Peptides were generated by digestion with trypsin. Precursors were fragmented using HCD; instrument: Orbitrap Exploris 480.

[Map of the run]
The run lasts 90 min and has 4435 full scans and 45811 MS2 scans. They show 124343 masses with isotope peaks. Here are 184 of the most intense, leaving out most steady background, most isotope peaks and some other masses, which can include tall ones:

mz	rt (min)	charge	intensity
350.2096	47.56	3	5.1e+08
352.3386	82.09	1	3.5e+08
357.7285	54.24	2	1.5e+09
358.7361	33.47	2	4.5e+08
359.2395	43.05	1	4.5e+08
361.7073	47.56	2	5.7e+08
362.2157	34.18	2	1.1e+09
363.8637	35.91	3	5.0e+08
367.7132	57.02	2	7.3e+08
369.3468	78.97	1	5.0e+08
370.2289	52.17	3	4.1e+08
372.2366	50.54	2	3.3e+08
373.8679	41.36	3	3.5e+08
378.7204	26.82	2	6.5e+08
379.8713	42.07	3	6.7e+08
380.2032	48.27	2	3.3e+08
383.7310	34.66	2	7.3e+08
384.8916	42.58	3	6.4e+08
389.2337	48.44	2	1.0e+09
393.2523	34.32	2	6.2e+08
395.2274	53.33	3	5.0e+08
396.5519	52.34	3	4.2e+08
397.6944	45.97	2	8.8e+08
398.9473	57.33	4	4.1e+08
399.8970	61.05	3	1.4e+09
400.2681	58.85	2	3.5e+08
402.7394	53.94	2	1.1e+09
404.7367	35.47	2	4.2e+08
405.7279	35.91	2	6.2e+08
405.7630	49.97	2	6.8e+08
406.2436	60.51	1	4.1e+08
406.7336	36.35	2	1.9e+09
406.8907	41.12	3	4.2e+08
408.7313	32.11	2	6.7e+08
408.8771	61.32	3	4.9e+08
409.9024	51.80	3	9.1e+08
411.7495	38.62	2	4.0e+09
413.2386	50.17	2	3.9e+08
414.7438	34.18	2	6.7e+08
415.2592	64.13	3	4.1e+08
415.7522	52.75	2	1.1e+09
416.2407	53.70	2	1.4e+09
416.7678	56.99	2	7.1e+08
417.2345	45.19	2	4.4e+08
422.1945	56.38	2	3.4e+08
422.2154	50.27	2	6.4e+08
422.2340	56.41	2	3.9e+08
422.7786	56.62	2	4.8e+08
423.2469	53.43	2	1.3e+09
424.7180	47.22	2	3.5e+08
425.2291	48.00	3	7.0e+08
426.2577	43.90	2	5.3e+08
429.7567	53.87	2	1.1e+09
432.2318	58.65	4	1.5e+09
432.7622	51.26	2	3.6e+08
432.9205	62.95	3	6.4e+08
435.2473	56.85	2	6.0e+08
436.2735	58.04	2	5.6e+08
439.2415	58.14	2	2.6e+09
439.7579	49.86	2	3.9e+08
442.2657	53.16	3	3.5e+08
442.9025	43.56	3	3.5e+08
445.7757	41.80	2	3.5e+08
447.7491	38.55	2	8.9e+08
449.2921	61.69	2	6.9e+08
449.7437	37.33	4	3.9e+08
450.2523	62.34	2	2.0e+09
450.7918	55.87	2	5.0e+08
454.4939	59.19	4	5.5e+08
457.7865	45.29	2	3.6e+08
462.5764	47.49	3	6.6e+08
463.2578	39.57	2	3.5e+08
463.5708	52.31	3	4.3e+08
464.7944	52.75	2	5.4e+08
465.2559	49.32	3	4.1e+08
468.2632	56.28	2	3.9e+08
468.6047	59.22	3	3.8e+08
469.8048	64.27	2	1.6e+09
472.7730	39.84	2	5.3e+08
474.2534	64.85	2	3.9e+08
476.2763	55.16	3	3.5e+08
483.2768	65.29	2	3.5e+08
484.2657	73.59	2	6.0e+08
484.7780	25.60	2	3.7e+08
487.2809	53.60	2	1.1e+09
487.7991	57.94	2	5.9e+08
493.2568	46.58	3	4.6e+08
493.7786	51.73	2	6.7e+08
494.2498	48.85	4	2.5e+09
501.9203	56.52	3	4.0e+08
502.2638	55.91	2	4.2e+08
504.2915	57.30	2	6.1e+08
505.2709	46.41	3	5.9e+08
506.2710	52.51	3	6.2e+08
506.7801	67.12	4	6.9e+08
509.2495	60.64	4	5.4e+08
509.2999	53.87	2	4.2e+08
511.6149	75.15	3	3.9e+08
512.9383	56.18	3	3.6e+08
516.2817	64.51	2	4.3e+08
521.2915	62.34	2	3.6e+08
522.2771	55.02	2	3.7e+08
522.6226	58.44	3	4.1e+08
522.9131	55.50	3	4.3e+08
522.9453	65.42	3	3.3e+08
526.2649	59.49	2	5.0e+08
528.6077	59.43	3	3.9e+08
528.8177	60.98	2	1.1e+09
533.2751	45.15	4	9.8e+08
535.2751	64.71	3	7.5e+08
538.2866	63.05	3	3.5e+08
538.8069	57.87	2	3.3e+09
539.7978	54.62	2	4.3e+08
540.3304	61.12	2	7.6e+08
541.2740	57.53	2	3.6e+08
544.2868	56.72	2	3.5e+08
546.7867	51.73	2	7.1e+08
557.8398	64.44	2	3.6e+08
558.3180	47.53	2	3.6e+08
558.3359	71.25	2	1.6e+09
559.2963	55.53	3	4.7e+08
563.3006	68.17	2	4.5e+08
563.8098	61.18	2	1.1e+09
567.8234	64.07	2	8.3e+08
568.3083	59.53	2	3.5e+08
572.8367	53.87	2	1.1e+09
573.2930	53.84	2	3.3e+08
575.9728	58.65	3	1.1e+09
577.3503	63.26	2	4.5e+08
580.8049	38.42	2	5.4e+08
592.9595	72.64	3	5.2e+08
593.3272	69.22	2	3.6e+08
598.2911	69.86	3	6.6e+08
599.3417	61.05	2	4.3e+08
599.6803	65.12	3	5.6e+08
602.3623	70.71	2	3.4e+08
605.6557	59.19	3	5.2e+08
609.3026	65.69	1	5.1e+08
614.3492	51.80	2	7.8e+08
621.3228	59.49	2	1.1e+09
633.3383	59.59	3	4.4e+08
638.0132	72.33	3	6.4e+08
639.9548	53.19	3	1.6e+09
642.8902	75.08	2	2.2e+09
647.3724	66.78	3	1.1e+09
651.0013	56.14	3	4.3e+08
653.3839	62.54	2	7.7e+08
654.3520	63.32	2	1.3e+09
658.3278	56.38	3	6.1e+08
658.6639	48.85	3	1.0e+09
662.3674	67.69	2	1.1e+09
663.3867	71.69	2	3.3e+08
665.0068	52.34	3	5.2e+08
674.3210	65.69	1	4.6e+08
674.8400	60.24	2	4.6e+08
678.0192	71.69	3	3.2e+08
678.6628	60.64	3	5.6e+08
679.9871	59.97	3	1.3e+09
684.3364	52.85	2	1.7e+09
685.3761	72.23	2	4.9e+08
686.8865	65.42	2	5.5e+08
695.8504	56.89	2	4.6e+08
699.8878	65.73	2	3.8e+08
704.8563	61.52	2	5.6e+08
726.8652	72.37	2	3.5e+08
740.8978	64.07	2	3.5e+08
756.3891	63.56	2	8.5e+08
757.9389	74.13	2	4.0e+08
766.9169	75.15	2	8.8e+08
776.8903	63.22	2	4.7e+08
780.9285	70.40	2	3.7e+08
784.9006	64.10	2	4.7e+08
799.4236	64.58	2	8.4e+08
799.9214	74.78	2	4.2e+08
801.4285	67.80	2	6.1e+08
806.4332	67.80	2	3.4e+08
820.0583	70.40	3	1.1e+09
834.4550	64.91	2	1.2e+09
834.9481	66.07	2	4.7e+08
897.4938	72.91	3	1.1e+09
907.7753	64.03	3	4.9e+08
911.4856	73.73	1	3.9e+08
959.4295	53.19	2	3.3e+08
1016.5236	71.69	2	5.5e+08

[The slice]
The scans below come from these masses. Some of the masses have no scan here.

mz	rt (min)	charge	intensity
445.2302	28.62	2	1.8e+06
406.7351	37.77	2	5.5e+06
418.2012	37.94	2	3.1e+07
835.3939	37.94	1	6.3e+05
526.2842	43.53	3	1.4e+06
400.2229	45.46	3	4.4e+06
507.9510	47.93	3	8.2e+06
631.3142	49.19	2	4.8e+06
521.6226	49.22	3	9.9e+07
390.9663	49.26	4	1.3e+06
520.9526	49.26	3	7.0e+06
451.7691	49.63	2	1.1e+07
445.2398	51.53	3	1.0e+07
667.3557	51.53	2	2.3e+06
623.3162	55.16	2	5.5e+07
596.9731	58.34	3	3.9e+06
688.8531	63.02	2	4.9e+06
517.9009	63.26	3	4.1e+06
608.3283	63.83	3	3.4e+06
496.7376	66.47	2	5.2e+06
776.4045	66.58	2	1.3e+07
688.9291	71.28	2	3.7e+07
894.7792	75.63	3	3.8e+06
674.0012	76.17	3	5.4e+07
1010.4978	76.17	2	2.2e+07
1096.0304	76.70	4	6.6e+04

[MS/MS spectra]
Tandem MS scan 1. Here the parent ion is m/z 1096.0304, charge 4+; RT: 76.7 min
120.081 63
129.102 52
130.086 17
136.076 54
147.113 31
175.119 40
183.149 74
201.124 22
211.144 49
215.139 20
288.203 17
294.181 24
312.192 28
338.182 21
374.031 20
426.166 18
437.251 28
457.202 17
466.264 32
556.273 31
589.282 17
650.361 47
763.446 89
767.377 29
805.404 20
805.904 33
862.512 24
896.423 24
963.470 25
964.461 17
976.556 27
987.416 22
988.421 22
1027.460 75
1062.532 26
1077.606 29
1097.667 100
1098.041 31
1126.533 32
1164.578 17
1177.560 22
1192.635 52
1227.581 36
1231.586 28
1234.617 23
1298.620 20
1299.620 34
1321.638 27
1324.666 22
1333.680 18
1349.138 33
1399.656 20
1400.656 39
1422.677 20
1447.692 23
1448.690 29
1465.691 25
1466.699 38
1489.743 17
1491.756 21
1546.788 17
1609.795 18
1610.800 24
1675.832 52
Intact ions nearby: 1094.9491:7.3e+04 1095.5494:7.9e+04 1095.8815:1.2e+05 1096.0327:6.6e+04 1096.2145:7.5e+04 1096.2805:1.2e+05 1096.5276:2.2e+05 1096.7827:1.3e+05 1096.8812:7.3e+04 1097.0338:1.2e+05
Marked peaks:
  175.119 y1
  338.182 y2
  437.251 y3
  650.361 y5
  763.446 y6
  862.512 y7
  976.556 y8
  1077.606 y9
  1192.635 y10
  1177.560 b11
  589.282 b11++
  1231.586 b22++
  120.081 imm F
  136.076 imm Y
Ranking:
- FGTKPMSVEEAIMQMNLVGHNFYAFTNMDTNVINVVYR, 90%
Looks chimeric with: DLNNVLETGHDIGSPLPITATVMEMM(+15.99)QTLK, charge 3, m/z 1095.55; its peaks: y1 147.113, b4 457.202, b5 556.273, y6 767.377, y7 896.423, y8 1027.460, y9 1126.533, y10 1227.581, y11 1298.620, b12 1321.638, y12 1399.656, b14 1465.691, y14 1609.795, b16 1675.832

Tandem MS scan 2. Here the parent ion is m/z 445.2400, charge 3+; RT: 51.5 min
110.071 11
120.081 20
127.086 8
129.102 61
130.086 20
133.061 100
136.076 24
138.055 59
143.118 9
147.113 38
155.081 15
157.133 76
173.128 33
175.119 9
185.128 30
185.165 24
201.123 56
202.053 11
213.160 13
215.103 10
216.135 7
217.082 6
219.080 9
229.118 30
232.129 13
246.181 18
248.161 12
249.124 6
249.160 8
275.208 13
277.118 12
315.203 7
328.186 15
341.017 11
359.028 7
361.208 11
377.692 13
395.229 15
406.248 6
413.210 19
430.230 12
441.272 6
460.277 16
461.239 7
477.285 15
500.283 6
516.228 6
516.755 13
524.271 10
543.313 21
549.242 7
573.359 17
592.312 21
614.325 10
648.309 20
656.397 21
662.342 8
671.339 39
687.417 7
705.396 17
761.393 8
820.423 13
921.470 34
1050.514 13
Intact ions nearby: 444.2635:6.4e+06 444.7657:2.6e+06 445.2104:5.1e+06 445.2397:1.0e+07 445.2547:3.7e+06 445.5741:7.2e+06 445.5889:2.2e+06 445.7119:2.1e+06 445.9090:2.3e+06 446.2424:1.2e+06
Marked peaks:
  147.113 y1
  275.208 y2
  406.248 y3
  477.285 y4
  592.312 y5
  705.396 y6
  820.423 y7
  921.470 y8
  461.239 y8++
  1050.514 y9
  185.128 b2
  129.102 y1-H2O
  130.086 y1-NH3
  516.755 y9-H2O++
  395.229 b4-H2O
  157.133 a2
Ranking:
- ALVETDLDAMKK, 99%

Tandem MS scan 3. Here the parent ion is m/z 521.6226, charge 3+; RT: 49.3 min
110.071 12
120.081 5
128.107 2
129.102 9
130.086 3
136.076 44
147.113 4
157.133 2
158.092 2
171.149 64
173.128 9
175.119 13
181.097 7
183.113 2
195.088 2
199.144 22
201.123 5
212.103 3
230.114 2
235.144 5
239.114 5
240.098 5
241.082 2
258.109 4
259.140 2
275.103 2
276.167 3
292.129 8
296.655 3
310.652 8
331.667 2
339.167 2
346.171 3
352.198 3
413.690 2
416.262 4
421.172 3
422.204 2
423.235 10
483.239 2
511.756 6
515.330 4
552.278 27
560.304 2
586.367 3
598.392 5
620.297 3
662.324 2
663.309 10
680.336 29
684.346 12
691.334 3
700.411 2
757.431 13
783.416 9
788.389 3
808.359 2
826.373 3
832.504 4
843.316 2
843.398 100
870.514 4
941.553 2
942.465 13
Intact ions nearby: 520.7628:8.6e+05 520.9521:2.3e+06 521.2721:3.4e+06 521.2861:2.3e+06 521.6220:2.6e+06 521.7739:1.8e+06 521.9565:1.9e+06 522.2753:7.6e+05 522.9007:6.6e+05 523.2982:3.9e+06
Marked peaks:
  175.119 y1
  416.262 y3
  515.330 y4
  586.367 y5
  700.411 y6
  757.431 y7
  870.514 y8
  941.553 y9
  239.114 b2
  352.198 b3
  483.239 b4
  620.297 b5
  310.652 b5++
  691.334 b6
  346.171 b6++
  158.092 y1-NH3
  110.071 imm H
Ranking:
- THLMHAIGNAVIQR with an M+2 precursor, 99%

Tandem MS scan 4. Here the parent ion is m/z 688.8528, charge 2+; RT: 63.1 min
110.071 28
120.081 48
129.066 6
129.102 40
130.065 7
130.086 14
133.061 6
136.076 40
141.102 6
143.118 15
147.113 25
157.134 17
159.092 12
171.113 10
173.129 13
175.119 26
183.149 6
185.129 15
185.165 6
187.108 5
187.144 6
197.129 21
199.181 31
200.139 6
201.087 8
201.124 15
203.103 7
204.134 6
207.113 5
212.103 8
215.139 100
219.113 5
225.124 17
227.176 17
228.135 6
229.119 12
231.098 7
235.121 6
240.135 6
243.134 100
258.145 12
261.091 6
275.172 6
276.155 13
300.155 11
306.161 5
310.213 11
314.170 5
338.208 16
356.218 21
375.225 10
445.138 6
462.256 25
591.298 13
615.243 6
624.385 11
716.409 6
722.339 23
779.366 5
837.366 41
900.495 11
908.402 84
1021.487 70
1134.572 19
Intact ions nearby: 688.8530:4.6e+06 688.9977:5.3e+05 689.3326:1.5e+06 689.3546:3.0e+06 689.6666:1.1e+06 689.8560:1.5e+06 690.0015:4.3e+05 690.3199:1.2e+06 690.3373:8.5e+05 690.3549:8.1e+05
Marked peaks:
  147.113 y1
  276.155 y2
  375.225 y3
  462.256 y4
  591.298 y5
  722.339 y6
  837.366 y7
  908.402 y8
  1021.487 y9
  1134.572 y10
  243.134 b2
  356.218 b3
  129.102 y1-H2O
  130.086 y1-NH3
  258.145 y2-H2O
  225.124 b2-H2O
  338.208 b3-H2O
  215.139 a2
  157.134 int. LA-CO
  185.129 int. LA
  187.108 int. SV
  199.181 int. LI-CO
  201.124 int. VE-CO
  227.176 int. LI
  229.119 int. VE
  261.091 int. ME
  300.155 int. LAD
Ranking:
- ELILADMESVEK, 99%

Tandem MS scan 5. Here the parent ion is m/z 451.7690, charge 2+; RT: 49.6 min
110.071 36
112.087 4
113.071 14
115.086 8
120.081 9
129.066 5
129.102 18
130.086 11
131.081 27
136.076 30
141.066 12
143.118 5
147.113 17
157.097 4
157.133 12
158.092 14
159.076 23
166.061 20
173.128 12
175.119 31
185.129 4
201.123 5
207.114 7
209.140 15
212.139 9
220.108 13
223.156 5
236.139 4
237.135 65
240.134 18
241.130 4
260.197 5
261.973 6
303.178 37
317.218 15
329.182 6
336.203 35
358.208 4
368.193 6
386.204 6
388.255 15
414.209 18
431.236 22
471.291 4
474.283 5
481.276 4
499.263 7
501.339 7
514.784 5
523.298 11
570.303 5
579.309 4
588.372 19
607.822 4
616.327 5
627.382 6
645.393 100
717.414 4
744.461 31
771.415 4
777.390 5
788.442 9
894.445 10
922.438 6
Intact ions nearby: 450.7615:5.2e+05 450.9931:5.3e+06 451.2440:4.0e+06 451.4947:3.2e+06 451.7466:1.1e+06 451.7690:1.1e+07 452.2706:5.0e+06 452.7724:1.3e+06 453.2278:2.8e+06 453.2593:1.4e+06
Marked peaks:
  147.113 y1
  260.197 y2
  317.218 y3
  388.255 y4
  501.339 y5
  588.372 y6
  645.393 y7
  744.461 y8
  159.076 b2
  129.102 y1-H2O
  130.086 y1-NH3
  627.382 y7-H2O
  141.066 b2-H2O
  240.134 b3-H2O
  131.081 a2
  329.182 int. GSLA
Ranking:
- GTVGSLAGIK, 99%
Looks chimeric with: VHVYAGETRPFLQGAR, charge 4, m/z 450.99; its peaks: y1 175.119, b2 237.135, y3 303.178, b3 336.203, y4 431.236, b4 499.263, b5 570.303, y7 788.442

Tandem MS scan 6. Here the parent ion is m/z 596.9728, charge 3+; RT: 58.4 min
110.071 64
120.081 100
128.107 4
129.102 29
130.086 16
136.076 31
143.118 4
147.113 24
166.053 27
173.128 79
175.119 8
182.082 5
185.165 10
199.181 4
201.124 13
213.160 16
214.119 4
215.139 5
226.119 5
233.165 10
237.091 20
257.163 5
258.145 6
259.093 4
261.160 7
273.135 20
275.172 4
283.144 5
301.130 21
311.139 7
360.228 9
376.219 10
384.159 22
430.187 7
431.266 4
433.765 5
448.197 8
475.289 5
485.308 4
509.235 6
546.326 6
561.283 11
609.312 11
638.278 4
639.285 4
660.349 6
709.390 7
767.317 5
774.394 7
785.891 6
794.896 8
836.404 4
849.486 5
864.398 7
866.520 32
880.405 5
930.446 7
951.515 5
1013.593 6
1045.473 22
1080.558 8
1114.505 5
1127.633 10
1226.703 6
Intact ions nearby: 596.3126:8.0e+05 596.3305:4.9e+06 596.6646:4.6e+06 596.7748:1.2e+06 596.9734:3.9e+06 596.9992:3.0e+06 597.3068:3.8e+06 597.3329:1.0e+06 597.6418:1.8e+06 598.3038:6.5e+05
Marked peaks:
  147.113 y1
  275.172 y2
  376.219 y3
  475.289 y4
  546.326 y5
  709.390 y6
  951.515 y8
  1080.558 y9
  609.312 y10++
  794.896 y13++
  201.124 b2
  129.102 y1-H2O
  130.086 y1-NH3
  257.163 y2-H2O
  258.145 y2-NH3
  785.891 y13-H2O++
  173.128 a2
  509.235 int. EEIH
  110.071 imm H
  136.076 imm Y
Ranking:
- SIEEIHEEIYAVTQK, 99%
Looks chimeric with: HYFIVNFPQRPGALK, charge 3, m/z 596.33; its peaks: b2 301.130, b3 448.197, y5 485.308, b4 561.283, b5 660.349, b6 774.394, y8 866.520, y9 1013.593, y10 1127.633, y11 1226.703

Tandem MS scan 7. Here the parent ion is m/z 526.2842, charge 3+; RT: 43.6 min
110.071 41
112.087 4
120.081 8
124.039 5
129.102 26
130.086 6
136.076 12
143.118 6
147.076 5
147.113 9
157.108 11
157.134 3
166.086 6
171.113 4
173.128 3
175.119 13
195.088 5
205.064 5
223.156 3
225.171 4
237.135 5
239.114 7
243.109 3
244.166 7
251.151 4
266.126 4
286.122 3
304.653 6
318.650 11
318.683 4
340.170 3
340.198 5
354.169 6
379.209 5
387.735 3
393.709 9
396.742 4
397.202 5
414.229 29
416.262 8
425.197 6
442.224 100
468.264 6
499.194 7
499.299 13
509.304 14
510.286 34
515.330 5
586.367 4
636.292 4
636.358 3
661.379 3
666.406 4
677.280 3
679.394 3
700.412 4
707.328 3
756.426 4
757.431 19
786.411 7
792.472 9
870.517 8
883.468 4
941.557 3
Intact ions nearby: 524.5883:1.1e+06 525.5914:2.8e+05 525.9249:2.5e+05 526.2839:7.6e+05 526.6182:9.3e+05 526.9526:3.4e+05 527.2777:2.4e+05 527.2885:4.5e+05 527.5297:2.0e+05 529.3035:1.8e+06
Marked peaks:
  175.119 y1
  416.262 y3
  515.330 y4
  586.367 y5
  700.412 y6
  757.431 y7
  870.517 y8
  941.557 y9
  239.114 b2
  636.292 b5
  318.650 b5++
  707.328 b6
  354.169 b6++
  157.108 y1-H2O
  243.109 int. GNA
  379.209 int. HAIG
  110.071 imm H
  112.087 imm R-NH3
Ranking:
- THLM(+15.99)HAIGNAVIQR, 99%

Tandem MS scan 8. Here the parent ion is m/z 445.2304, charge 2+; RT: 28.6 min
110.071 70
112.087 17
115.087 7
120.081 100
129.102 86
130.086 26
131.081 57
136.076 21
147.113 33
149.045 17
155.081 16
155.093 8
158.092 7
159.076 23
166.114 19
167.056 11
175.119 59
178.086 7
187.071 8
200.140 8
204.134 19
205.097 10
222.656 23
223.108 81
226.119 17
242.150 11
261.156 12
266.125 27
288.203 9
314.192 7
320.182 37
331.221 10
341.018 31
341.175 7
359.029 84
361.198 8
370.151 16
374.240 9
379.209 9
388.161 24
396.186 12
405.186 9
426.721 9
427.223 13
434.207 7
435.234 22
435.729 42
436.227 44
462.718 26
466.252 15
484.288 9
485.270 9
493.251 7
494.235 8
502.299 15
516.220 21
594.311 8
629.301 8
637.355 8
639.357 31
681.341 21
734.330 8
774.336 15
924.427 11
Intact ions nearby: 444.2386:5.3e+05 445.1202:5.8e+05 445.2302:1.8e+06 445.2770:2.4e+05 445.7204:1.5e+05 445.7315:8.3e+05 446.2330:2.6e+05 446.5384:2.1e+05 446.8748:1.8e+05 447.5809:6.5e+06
Marked peaks:
  147.113 y1
  261.156 y2
  374.240 y3
  502.299 y4
  639.357 y5
  320.182 y5++
  388.161 b3
  516.220 b4
  629.301 b5
  129.102 y1-H2O
  130.086 y1-NH3
  484.288 y4-H2O
  485.270 y4-NH3
  370.151 b3-H2O
  223.108 a2
  436.227 p-H2O++
  379.209 int. HQL
  493.251 int. HQLN
  110.071 imm H
  136.076 imm Y
Ranking:
- SYHQLNK, 99%

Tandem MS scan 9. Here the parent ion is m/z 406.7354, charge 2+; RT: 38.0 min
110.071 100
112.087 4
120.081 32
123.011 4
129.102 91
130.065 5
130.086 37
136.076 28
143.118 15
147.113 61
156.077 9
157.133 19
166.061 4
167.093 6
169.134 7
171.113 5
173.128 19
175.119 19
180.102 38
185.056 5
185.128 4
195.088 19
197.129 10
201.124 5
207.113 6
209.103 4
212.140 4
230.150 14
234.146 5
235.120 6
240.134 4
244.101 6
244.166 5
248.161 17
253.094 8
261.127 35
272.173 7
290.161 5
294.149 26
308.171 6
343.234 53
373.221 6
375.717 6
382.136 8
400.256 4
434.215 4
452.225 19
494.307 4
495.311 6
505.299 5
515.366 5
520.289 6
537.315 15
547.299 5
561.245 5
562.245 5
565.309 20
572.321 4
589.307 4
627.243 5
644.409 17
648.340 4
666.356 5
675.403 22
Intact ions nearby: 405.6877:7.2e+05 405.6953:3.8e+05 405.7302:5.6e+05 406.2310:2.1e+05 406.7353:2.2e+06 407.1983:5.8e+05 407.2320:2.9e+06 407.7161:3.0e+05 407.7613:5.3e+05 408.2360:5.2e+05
Marked peaks:
  147.113 y1
  248.161 y2
  505.299 y5
  675.403 y7
  195.088 b2
  308.171 b3
  452.225 b5
  565.309 b6
  666.356 b7
  129.102 y1-H2O
  130.086 y1-NH3
  230.150 y2-H2O
  343.234 y3-H2O
  400.256 y4-H2O
  201.124 y4-NH3++
  290.161 b3-H2O
  434.215 b5-H2O
  547.299 b6-H2O
  648.340 b7-H2O
  167.093 a2
  537.315 a6
  143.118 int. GL-CO
  171.113 int. GL
  110.071 imm H
Ranking:
- HGLSGLTK, 99%

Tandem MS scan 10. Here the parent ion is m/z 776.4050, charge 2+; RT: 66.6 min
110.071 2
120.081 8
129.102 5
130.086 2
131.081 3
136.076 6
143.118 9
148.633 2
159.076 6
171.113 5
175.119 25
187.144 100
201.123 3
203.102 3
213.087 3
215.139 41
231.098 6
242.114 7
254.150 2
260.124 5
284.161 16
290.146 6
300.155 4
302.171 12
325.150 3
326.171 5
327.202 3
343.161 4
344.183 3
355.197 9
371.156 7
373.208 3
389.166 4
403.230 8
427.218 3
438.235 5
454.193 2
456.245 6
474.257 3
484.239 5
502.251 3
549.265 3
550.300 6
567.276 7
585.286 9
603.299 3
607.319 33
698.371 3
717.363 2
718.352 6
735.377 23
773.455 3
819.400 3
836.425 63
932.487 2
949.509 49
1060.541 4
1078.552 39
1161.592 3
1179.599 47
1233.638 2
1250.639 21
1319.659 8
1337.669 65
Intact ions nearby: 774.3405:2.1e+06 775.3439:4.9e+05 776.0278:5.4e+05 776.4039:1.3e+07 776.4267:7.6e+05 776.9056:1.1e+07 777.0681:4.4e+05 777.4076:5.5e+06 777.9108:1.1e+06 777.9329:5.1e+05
Marked peaks:
  175.119 y1
  290.146 y2
  403.230 y3
  550.300 y4
  607.319 y5
  735.377 y6
  836.425 y7
  949.509 y8
  1078.552 y9
  1179.599 y10
  1250.639 y11
  1337.669 y12
  215.139 b2
  302.171 b3
  373.208 b4
  474.257 b5
  603.299 b6
  717.363 y6-H2O
  718.352 y6-NH3
  819.400 y7-NH3
  932.487 y8-NH3
  1060.541 y9-H2O
  1161.592 y10-H2O
  1319.659 y12-H2O
  284.161 b3-H2O
  355.197 b4-H2O
  456.245 b5-H2O
  585.286 b6-H2O
  698.371 b7-H2O
  187.144 a2
  131.081 int. SA-CO
  159.076 int. SA
  201.123 int. LS
  203.102 int. TE-CO
  213.087 int. TE-H2O
  231.098 int. TE
  242.114 int. SAT-H2O
  260.124 int. SAT
  326.171 int. TEL-H2O
  344.183 int. TEL
  389.166 int. SATE
  120.081 imm F
Ranking:
- TLSATELTQGFLDR, 99%

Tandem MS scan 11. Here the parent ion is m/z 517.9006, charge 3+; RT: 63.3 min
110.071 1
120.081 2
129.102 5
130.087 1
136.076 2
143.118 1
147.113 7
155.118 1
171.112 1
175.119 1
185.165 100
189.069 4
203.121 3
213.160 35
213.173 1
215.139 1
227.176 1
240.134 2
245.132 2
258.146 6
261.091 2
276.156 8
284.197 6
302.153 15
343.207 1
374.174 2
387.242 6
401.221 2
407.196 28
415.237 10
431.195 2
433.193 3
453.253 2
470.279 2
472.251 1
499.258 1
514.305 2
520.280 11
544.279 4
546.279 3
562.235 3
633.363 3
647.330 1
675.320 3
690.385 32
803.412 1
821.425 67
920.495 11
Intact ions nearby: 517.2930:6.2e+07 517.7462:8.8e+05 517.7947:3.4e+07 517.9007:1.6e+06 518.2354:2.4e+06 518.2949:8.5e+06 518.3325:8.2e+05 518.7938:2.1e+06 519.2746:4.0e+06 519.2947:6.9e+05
Marked peaks: -
Ranking: no reliable match
Seems to contain ions of: LVMGLIMEK, charge 2, m/z 517.29; its peaks: y1 147.113, b2 213.160, y2 276.156, b4 401.221, y3 407.196, b5 514.305, y4 520.280, y5 633.363, y6 690.385, y7 821.425, y8 920.495

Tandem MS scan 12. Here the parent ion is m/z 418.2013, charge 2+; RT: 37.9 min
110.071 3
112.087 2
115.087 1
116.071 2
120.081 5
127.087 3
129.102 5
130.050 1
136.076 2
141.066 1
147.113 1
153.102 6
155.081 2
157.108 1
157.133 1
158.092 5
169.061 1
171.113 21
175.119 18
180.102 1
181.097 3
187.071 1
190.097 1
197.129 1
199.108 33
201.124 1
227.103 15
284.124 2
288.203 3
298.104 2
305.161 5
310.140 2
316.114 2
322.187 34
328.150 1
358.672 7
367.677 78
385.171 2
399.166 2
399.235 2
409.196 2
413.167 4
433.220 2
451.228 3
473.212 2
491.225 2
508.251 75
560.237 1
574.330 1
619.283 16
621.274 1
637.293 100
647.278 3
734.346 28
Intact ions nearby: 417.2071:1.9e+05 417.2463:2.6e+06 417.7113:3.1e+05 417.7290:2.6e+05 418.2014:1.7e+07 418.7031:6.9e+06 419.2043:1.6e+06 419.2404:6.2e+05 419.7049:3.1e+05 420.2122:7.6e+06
Marked peaks:
  175.119 y1
  322.187 y2
  451.228 y3
  508.251 y4
  637.293 y5
  734.346 y6
  367.677 y6++
  199.108 b2
  328.150 b3
  385.171 b4
  157.108 y1-H2O
  158.092 y1-NH3
  305.161 y2-NH3
  433.220 y3-H2O
  491.225 y4-NH3
  619.283 y5-H2O
  358.672 y6-H2O++
  181.097 b2-H2O
  310.140 b3-H2O
  171.113 a2
  409.196 p-H2O++
  169.061 int. EG-H2O
  187.071 int. EG
  227.103 int. PE
  284.124 int. PEG
  298.104 int. EGE-H2O
  316.114 int. EGE
  413.167 int. PEGE
  560.237 int. PEGEF
  112.087 imm R-NH3
  120.081 imm F
Ranking:
- TPEGEFR, 99%

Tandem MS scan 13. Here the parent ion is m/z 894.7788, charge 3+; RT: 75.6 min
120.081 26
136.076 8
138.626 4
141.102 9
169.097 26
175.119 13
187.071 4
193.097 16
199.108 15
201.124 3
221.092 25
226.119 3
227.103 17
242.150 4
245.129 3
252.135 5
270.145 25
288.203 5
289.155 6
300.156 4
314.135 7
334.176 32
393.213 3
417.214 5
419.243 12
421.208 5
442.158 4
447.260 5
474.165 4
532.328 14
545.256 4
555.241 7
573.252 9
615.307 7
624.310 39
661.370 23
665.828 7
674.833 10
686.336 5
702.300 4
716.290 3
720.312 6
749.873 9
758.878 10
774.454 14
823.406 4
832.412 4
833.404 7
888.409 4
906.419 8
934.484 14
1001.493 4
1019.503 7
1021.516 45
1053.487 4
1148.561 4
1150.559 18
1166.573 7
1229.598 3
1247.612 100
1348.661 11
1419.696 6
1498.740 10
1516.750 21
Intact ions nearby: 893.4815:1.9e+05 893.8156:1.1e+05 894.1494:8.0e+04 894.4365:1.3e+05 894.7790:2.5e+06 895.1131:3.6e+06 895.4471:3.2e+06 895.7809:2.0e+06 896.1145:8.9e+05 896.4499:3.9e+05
Marked peaks:
  175.119 y1
  288.203 y2
  419.243 y3
  532.328 y4
  661.370 y5
  774.454 y6
  934.484 y7
  1021.516 y8
  1150.559 y9
  1247.612 y10
  624.310 y10++
  1348.661 y11
  674.833 y11++
  1419.696 y12
  1516.750 y13
  758.878 y13++
  832.412 y14++
  221.092 b2
  334.176 b3
  447.260 b4
  906.419 b9
  1019.503 b10
  1166.573 b11
  1229.598 y10-H2O
  615.307 y10-H2O++
  665.828 y11-H2O++
  1498.740 y13-H2O
  749.873 y13-H2O++
  823.406 y14-H2O++
  888.409 b9-H2O
  1001.493 b10-H2O
  1148.561 b11-H2O
  193.097 a2
  141.102 int. PA-CO
  169.097 int. PA
  187.071 int. GE
  199.108 int. TP
  201.124 int. LS
  227.103 int. PE
  245.129 int. FP
  252.135 int. PAT-H2O
  270.145 int. PAT
  300.156 int. EGL
  314.135 int. PES
  417.214 int. FPAT
  474.165 int. PESC(+57.02)
  716.290 int. PESC(+57.02)IE
  120.081 imm F
  136.076 imm Y
Ranking:
- GYILSGEEGLFPATPESC(+57.02)IEIMLR, 99%

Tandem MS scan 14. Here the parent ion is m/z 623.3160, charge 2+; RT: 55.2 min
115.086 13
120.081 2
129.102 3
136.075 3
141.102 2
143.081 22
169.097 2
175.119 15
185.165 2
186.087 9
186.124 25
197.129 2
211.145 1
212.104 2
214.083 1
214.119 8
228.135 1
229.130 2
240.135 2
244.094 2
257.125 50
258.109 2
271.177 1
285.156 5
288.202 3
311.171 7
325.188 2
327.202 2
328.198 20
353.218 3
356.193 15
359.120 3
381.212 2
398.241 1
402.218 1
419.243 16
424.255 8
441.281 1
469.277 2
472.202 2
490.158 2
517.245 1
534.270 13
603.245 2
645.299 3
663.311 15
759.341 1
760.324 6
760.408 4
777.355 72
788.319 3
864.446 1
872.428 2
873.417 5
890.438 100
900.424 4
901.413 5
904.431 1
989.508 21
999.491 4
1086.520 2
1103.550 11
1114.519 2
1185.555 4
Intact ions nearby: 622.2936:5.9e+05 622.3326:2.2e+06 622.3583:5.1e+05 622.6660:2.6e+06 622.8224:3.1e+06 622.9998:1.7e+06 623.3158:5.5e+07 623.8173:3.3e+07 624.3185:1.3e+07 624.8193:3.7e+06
Marked peaks:
  175.119 y1
  288.202 y2
  419.243 y3
  534.270 y4
  663.311 y5
  777.355 y6
  890.438 y7
  989.508 y8
  1103.550 y9
  143.081 b2
  257.125 b3
  356.193 b4
  469.277 b5
  271.177 y2-NH3
  402.218 y3-NH3
  517.245 y4-NH3
  645.299 y5-H2O
  759.341 y6-H2O
  760.324 y6-NH3
  872.428 y7-H2O
  873.417 y7-NH3
  1086.520 y9-NH3
  115.086 a2
  229.130 a3
  328.198 a4
  441.281 a5
  186.087 int. AN
  186.124 int. NV-CO
  214.119 int. NV
  228.135 int. LN
  244.094 int. NE
  285.156 int. ANV
  327.202 int. NVL
  359.120 int. NED
  398.241 int. ANVL
  472.202 int. LNED
  490.158 int. NEDM
Ranking:
- AANVLNEDMIR, 99%

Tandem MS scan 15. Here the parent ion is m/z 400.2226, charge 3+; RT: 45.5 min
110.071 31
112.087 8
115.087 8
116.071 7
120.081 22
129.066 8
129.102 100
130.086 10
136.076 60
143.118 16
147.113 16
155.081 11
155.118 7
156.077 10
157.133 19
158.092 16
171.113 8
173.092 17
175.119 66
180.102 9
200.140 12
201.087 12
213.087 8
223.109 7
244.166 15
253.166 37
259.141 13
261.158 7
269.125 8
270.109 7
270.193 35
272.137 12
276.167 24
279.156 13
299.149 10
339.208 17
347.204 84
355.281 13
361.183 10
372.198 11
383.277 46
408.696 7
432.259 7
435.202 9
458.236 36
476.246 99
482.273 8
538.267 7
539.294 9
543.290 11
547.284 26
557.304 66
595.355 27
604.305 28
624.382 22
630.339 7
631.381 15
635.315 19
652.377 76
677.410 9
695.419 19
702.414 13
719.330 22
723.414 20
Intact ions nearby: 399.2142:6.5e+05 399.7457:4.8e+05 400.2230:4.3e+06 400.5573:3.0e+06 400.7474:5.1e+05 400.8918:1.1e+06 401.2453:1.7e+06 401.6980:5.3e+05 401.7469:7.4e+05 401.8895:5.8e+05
Marked peaks:
  175.119 y1
  276.167 y2
  347.204 y3
  476.246 y4
  547.284 y5
  604.305 y6
  719.330 y7
  408.696 y8++
  543.290 y10++
  270.193 b2
  383.277 b3
  595.355 b5
  652.377 b6
  723.414 b7
  158.092 y1-NH3
  259.141 y2-NH3
  458.236 y4-H2O
  253.166 b2-NH3
  355.281 a3
  624.382 a6
  695.419 a7
  129.066 int. GA
  155.081 int. AT-H2O
  173.092 int. AT
  201.087 int. AE
  213.087 int. PN(+0.98)
  270.109 int. PN(+0.98)G
  482.273 int. RLPN(+0.98)
  112.087 imm R-NH3
Ranking:
- IRLPN(+0.98)GAEATR, 99%

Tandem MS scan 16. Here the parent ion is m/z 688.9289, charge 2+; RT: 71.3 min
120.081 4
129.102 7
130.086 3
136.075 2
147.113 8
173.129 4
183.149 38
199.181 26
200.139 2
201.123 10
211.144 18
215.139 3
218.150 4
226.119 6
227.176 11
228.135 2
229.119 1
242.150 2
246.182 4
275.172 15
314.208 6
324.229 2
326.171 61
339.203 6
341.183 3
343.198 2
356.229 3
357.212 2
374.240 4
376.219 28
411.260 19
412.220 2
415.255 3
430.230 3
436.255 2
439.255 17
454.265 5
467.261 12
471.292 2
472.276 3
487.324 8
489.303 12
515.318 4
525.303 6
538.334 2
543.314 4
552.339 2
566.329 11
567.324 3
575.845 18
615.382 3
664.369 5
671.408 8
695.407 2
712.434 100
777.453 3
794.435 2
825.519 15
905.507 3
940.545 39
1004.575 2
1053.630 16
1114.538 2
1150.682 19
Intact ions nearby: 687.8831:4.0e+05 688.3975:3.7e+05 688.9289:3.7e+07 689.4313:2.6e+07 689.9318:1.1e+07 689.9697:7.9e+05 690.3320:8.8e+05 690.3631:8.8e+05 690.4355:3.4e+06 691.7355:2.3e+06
Marked peaks:
  147.113 y1
  246.182 y2
  374.240 y3
  487.324 y4
  615.382 y5
  712.434 y6
  825.519 y7
  940.545 y8
  1053.630 y9
  1150.682 y10
  575.845 y10++
  227.176 b2
  324.229 b3
  552.339 b5
  129.102 y1-H2O
  130.086 y1-NH3
  356.229 y3-H2O
  357.212 y3-NH3
  695.407 y6-NH3
  199.181 a2
  183.149 int. LP-CO
  200.139 int. QV-CO
  201.123 int. LD-CO
  211.144 int. LP
  226.119 int. PQ
  228.135 int. QV
  229.119 int. LD
  242.150 int. QL
  326.171 int. PLD
  339.203 int. IPQ
  439.255 int. LPLD
  467.261 int. PQLQ
  566.329 int. PQLQV
  664.369 int. PLDIPQ
Ranking:
- ILPLDIPQLQVK, 99%

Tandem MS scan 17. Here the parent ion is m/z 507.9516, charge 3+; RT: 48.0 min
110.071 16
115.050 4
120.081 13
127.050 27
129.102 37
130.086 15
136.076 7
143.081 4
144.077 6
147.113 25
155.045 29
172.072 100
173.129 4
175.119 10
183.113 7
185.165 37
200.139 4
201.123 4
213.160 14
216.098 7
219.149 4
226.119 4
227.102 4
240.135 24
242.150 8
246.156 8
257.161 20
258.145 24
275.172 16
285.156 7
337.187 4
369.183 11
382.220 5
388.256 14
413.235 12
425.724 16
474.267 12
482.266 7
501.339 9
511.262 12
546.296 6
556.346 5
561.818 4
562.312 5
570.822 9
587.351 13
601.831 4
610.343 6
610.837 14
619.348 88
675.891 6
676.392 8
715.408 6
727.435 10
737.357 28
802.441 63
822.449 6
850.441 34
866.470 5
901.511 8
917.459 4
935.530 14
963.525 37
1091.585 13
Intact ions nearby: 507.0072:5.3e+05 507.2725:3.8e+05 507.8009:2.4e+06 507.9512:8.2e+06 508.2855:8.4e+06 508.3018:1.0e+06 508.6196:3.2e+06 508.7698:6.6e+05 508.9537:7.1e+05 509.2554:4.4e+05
Marked peaks:
  147.113 y1
  275.172 y2
  388.256 y3
  501.339 y4
  727.435 y6
  570.822 y9++
  619.348 y10++
  413.235 y10+++
  675.891 y11++
  172.072 b2
  285.156 b3
  511.262 b9++
  129.102 y1-H2O
  130.086 y1-NH3
  258.145 y2-NH3
  561.818 y9-H2O++
  562.312 y9-NH3++
  610.343 y10-H2O++
  610.837 y10-NH3++
  155.045 b2-NH3
  144.077 a2
  257.161 a3
  226.119 int. PQ
  227.102 int. EP
  242.150 int. LQ
  382.220 int. PQR
  737.357 int. PQREPE
  676.392 y11++ isotope
Ranking:
- GNLPQREPEILQK, 99%

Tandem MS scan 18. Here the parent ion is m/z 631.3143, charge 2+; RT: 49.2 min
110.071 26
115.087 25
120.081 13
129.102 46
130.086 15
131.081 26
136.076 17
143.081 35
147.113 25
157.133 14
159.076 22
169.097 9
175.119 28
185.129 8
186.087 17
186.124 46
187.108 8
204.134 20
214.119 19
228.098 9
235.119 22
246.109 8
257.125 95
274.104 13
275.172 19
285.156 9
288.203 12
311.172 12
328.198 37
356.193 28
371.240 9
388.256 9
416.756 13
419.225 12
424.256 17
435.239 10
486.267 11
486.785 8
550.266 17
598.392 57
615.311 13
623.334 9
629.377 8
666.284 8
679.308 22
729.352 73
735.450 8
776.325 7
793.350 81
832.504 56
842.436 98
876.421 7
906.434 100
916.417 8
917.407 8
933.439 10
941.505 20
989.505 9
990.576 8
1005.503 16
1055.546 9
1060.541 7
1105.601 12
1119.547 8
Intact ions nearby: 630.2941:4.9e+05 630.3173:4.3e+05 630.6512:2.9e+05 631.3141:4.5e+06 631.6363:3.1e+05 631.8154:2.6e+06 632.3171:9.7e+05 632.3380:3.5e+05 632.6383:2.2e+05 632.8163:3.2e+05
Relative to scan 14, this peptide measures about 16.00 Da heavier. Recurring here: that scan's b2, b3, b4, y1 and y2. Moved by the same mass: that scan's y3 to 435.239, y4 to 550.266, y5 to 679.308, y6 to 793.350, y7 to 906.434.
Marked peaks:
  175.119 y1
  288.203 y2
  435.239 y3
  550.266 y4
  679.308 y5
  793.350 y6
  906.434 y7
  1005.503 y8
  1119.547 y9
  143.081 b2
  257.125 b3
  356.193 b4
  371.240 y3-CH4SO
  486.267 y4-CH4SO
  615.311 y5-CH4SO
  729.352 y6-CH4SO
  776.325 y6-NH3
  842.436 y7-CH4SO
  941.505 y8-CH4SO
  1055.546 y9-CH4SO
  115.087 a2
  328.198 a4
  285.156 int. ANV
Ranking:
- AANVLNEDM(+15.99)IR, 99%

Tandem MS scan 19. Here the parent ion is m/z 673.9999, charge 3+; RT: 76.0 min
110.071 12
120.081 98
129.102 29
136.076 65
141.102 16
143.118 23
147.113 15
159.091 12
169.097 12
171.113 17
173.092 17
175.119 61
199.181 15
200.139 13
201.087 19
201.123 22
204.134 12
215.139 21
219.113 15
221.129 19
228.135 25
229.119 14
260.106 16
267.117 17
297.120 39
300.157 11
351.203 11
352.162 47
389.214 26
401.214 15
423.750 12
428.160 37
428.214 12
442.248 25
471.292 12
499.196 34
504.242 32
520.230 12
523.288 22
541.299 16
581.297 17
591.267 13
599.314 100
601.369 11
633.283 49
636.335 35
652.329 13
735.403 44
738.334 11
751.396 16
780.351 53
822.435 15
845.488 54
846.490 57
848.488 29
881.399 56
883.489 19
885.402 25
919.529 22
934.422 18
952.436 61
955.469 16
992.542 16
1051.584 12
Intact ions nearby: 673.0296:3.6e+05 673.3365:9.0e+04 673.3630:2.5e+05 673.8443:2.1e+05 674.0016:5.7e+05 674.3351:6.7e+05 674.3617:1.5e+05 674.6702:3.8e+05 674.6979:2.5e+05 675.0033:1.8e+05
Marked peaks:
  175.119 y1
  389.214 y3
  504.242 y4
  633.283 y5
  780.351 y6
  881.399 y7
  952.436 y8
  201.087 b2
  428.214 b4
  541.299 b5
  955.469 b9
  934.422 y8-H2O
  523.288 b5-H2O
  751.396 b7-H2O
  173.092 a2
  300.157 int. EGI
  120.081 imm F
Ranking:
- EALNIVEEGIATFEDVDR, 99%

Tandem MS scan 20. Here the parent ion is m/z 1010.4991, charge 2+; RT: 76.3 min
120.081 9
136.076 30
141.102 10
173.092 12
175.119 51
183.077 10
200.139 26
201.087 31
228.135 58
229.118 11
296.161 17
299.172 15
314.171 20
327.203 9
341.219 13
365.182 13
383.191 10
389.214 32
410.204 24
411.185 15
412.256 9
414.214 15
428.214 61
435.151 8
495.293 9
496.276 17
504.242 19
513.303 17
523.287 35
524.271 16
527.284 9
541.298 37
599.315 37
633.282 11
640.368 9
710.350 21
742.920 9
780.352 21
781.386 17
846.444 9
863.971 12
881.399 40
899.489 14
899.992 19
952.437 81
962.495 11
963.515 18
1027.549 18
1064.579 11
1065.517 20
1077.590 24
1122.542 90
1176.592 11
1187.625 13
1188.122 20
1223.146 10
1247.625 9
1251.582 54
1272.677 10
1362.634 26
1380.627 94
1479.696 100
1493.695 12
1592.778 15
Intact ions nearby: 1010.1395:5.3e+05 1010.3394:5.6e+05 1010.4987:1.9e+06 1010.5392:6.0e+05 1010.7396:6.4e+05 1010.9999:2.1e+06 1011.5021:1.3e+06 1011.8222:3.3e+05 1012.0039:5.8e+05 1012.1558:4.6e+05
The same neutral mass as scan 19, in a different charge state and at about the same time. Recurring here: scan 19's b5, y1, y3, y4, y5, y6, y7 and y8.
Marked peaks:
  175.119 y1
  389.214 y3
  504.242 y4
  633.282 y5
  780.352 y6
  881.399 y7
  952.437 y8
  1065.517 y9
  1122.542 y10
  1251.582 y11
  1380.627 y12
  1479.696 y13
  1592.778 y14
  201.087 b2
  314.171 b3
  428.214 b4
  541.298 b5
  640.368 b6
  183.077 b2-H2O
  296.161 b3-H2O
  410.204 b4-H2O
  411.185 b4-NH3
  523.287 b5-H2O
  524.271 b5-NH3
  173.092 a2
  513.303 a5
  200.139 int. LN-CO
  228.135 int. LN
  229.118 int. VE
  299.172 int. ALN
  327.203 int. NIV
  341.219 int. LNI
  412.256 int. ALNI
  120.081 imm F
Ranking:
- EALNIVEEGIATFEDVDR, 99%
Looks chimeric with: IWNLMDAVDSYIPTPER, charge 2, m/z 1010.50; its peaks: b3 414.214, y5 599.315, y8 962.495, y10 1176.592, y11 1247.625, y13 1493.695

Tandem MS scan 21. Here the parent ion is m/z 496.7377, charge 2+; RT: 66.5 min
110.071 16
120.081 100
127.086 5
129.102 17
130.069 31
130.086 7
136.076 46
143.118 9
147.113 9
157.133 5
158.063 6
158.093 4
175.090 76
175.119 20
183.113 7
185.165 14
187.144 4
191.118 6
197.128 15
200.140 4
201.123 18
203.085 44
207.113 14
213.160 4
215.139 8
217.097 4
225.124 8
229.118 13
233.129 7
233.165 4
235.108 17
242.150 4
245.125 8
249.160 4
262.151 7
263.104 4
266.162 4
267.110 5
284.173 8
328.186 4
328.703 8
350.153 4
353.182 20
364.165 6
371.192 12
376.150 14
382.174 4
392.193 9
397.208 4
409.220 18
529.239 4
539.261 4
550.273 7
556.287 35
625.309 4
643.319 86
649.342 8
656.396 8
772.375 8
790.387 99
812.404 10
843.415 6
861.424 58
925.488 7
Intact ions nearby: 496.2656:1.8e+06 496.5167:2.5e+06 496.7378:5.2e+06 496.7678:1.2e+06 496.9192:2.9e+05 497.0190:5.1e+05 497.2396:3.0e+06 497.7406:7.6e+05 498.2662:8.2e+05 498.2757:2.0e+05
Marked peaks:
  175.119 y1
  262.151 y2
  409.220 y3
  556.287 y4
  643.319 y5
  790.387 y6
  861.424 y7
  203.085 b2
  350.153 b3
  158.093 y1-NH3
  245.125 y2-NH3
  392.193 y3-NH3
  539.261 y4-NH3
  625.309 y5-H2O
  772.375 y6-H2O
  843.415 y7-H2O
  175.090 a2
  207.113 int. FS-CO
  217.097 int. FS-H2O
  235.108 int. FS
  364.165 int. FSF-H2O
  382.174 int. FSF
  120.081 imm F
Ranking:
- MAFSFFSR, 99%
Looks chimeric with: ELQVPYDLVLYVHEHK, charge 4, m/z 496.27; its peaks: y1 147.113, y2 284.173, b3 371.192, y4 550.273, y5 649.342, y6 812.404, y7 925.488

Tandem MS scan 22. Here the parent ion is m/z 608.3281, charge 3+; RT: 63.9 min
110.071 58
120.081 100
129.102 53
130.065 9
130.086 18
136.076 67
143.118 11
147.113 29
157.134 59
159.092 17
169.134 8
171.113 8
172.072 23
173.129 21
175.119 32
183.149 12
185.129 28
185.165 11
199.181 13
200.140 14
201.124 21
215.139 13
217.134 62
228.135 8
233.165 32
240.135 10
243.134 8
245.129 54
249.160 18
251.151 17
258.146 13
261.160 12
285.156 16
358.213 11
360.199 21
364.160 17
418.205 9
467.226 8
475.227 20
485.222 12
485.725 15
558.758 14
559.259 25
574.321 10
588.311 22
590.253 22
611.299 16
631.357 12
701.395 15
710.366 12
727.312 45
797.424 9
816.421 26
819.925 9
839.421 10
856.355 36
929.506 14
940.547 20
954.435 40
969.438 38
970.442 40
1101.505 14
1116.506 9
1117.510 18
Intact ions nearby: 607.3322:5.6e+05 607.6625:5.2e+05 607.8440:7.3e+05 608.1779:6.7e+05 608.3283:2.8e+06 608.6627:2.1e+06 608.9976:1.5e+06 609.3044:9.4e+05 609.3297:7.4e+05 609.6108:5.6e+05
Marked peaks:
  147.113 y1
  631.357 y5
  819.925 y15++
  185.129 b2
  129.102 y1-H2O
  130.086 y1-NH3
  258.146 y2-NH3
  157.134 a2
  110.071 imm H
  159.092 imm W
Ranking:
- ALAAGVHMINDVWGLQK, 60%

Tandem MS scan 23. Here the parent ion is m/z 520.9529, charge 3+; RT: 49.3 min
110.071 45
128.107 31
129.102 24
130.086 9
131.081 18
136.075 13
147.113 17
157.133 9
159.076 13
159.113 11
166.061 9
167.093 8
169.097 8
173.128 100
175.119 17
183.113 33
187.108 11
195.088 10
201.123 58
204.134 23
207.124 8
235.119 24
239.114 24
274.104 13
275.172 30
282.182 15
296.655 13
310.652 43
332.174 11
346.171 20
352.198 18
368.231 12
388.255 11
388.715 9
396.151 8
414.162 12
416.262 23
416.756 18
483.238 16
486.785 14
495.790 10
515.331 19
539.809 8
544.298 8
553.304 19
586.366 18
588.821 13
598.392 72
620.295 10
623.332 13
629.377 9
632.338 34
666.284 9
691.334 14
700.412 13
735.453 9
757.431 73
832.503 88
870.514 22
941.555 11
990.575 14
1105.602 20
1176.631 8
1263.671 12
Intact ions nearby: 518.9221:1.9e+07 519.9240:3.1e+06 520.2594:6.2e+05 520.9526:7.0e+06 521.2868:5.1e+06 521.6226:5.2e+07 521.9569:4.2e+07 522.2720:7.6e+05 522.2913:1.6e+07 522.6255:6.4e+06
Compared with scan 7, the neutral mass is about 15.99 Da lighter. Shared peaks include that scan's y1, y3, y4, y5, y6, y7, y8 and y9. Moved by the same mass, divided by the ion's charge: that scan's b5 to 620.295, b5++ to 310.652, b6 to 691.334, b6++ to 346.171.
Marked peaks:
  175.119 y1
  416.262 y3
  515.331 y4
  586.366 y5
  700.412 y6
  757.431 y7
  870.514 y8
  941.555 y9
  539.809 y10++
  239.114 b2
  352.198 b3
  483.238 b4
  620.295 b5
  310.652 b5++
  691.334 b6
  346.171 b6++
  110.071 imm H
Ranking:
- THLMHAIGNAVIQR, 99%

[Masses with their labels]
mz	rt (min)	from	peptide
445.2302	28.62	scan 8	SYHQLNK
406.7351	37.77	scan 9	HGLSGLTK
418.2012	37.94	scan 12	TPEGEFR
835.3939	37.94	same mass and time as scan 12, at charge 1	TPEGEFR
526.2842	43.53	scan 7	THLM(+15.99)HAIGNAVIQR
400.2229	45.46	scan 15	IRLPN(+0.98)GAEATR
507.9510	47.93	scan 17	GNLPQREPEILQK
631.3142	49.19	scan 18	AANVLNEDM(+15.99)IR
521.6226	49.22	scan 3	THLMHAIGNAVIQR with an M+2 precursor
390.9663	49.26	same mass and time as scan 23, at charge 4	THLMHAIGNAVIQR
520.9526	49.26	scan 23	THLMHAIGNAVIQR
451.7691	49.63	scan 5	GTVGSLAGIK
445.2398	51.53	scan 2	ALVETDLDAMKK
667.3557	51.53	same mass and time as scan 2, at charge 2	ALVETDLDAMKK
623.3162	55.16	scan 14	AANVLNEDMIR
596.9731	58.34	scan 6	SIEEIHEEIYAVTQK
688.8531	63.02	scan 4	ELILADMESVEK
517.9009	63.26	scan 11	unknown
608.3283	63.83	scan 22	ALAAGVHMINDVWGLQK (uncertain)
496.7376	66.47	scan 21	MAFSFFSR
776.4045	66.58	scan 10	TLSATELTQGFLDR
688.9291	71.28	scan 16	ILPLDIPQLQVK
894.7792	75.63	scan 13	GYILSGEEGLFPATPESC(+57.02)IEIMLR
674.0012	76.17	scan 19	EALNIVEEGIATFEDVDR
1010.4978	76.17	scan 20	EALNIVEEGIATFEDVDR
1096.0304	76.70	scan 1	FGTKPMSVEEAIMQMNLVGHNFYAFTNMDTNVINVVYR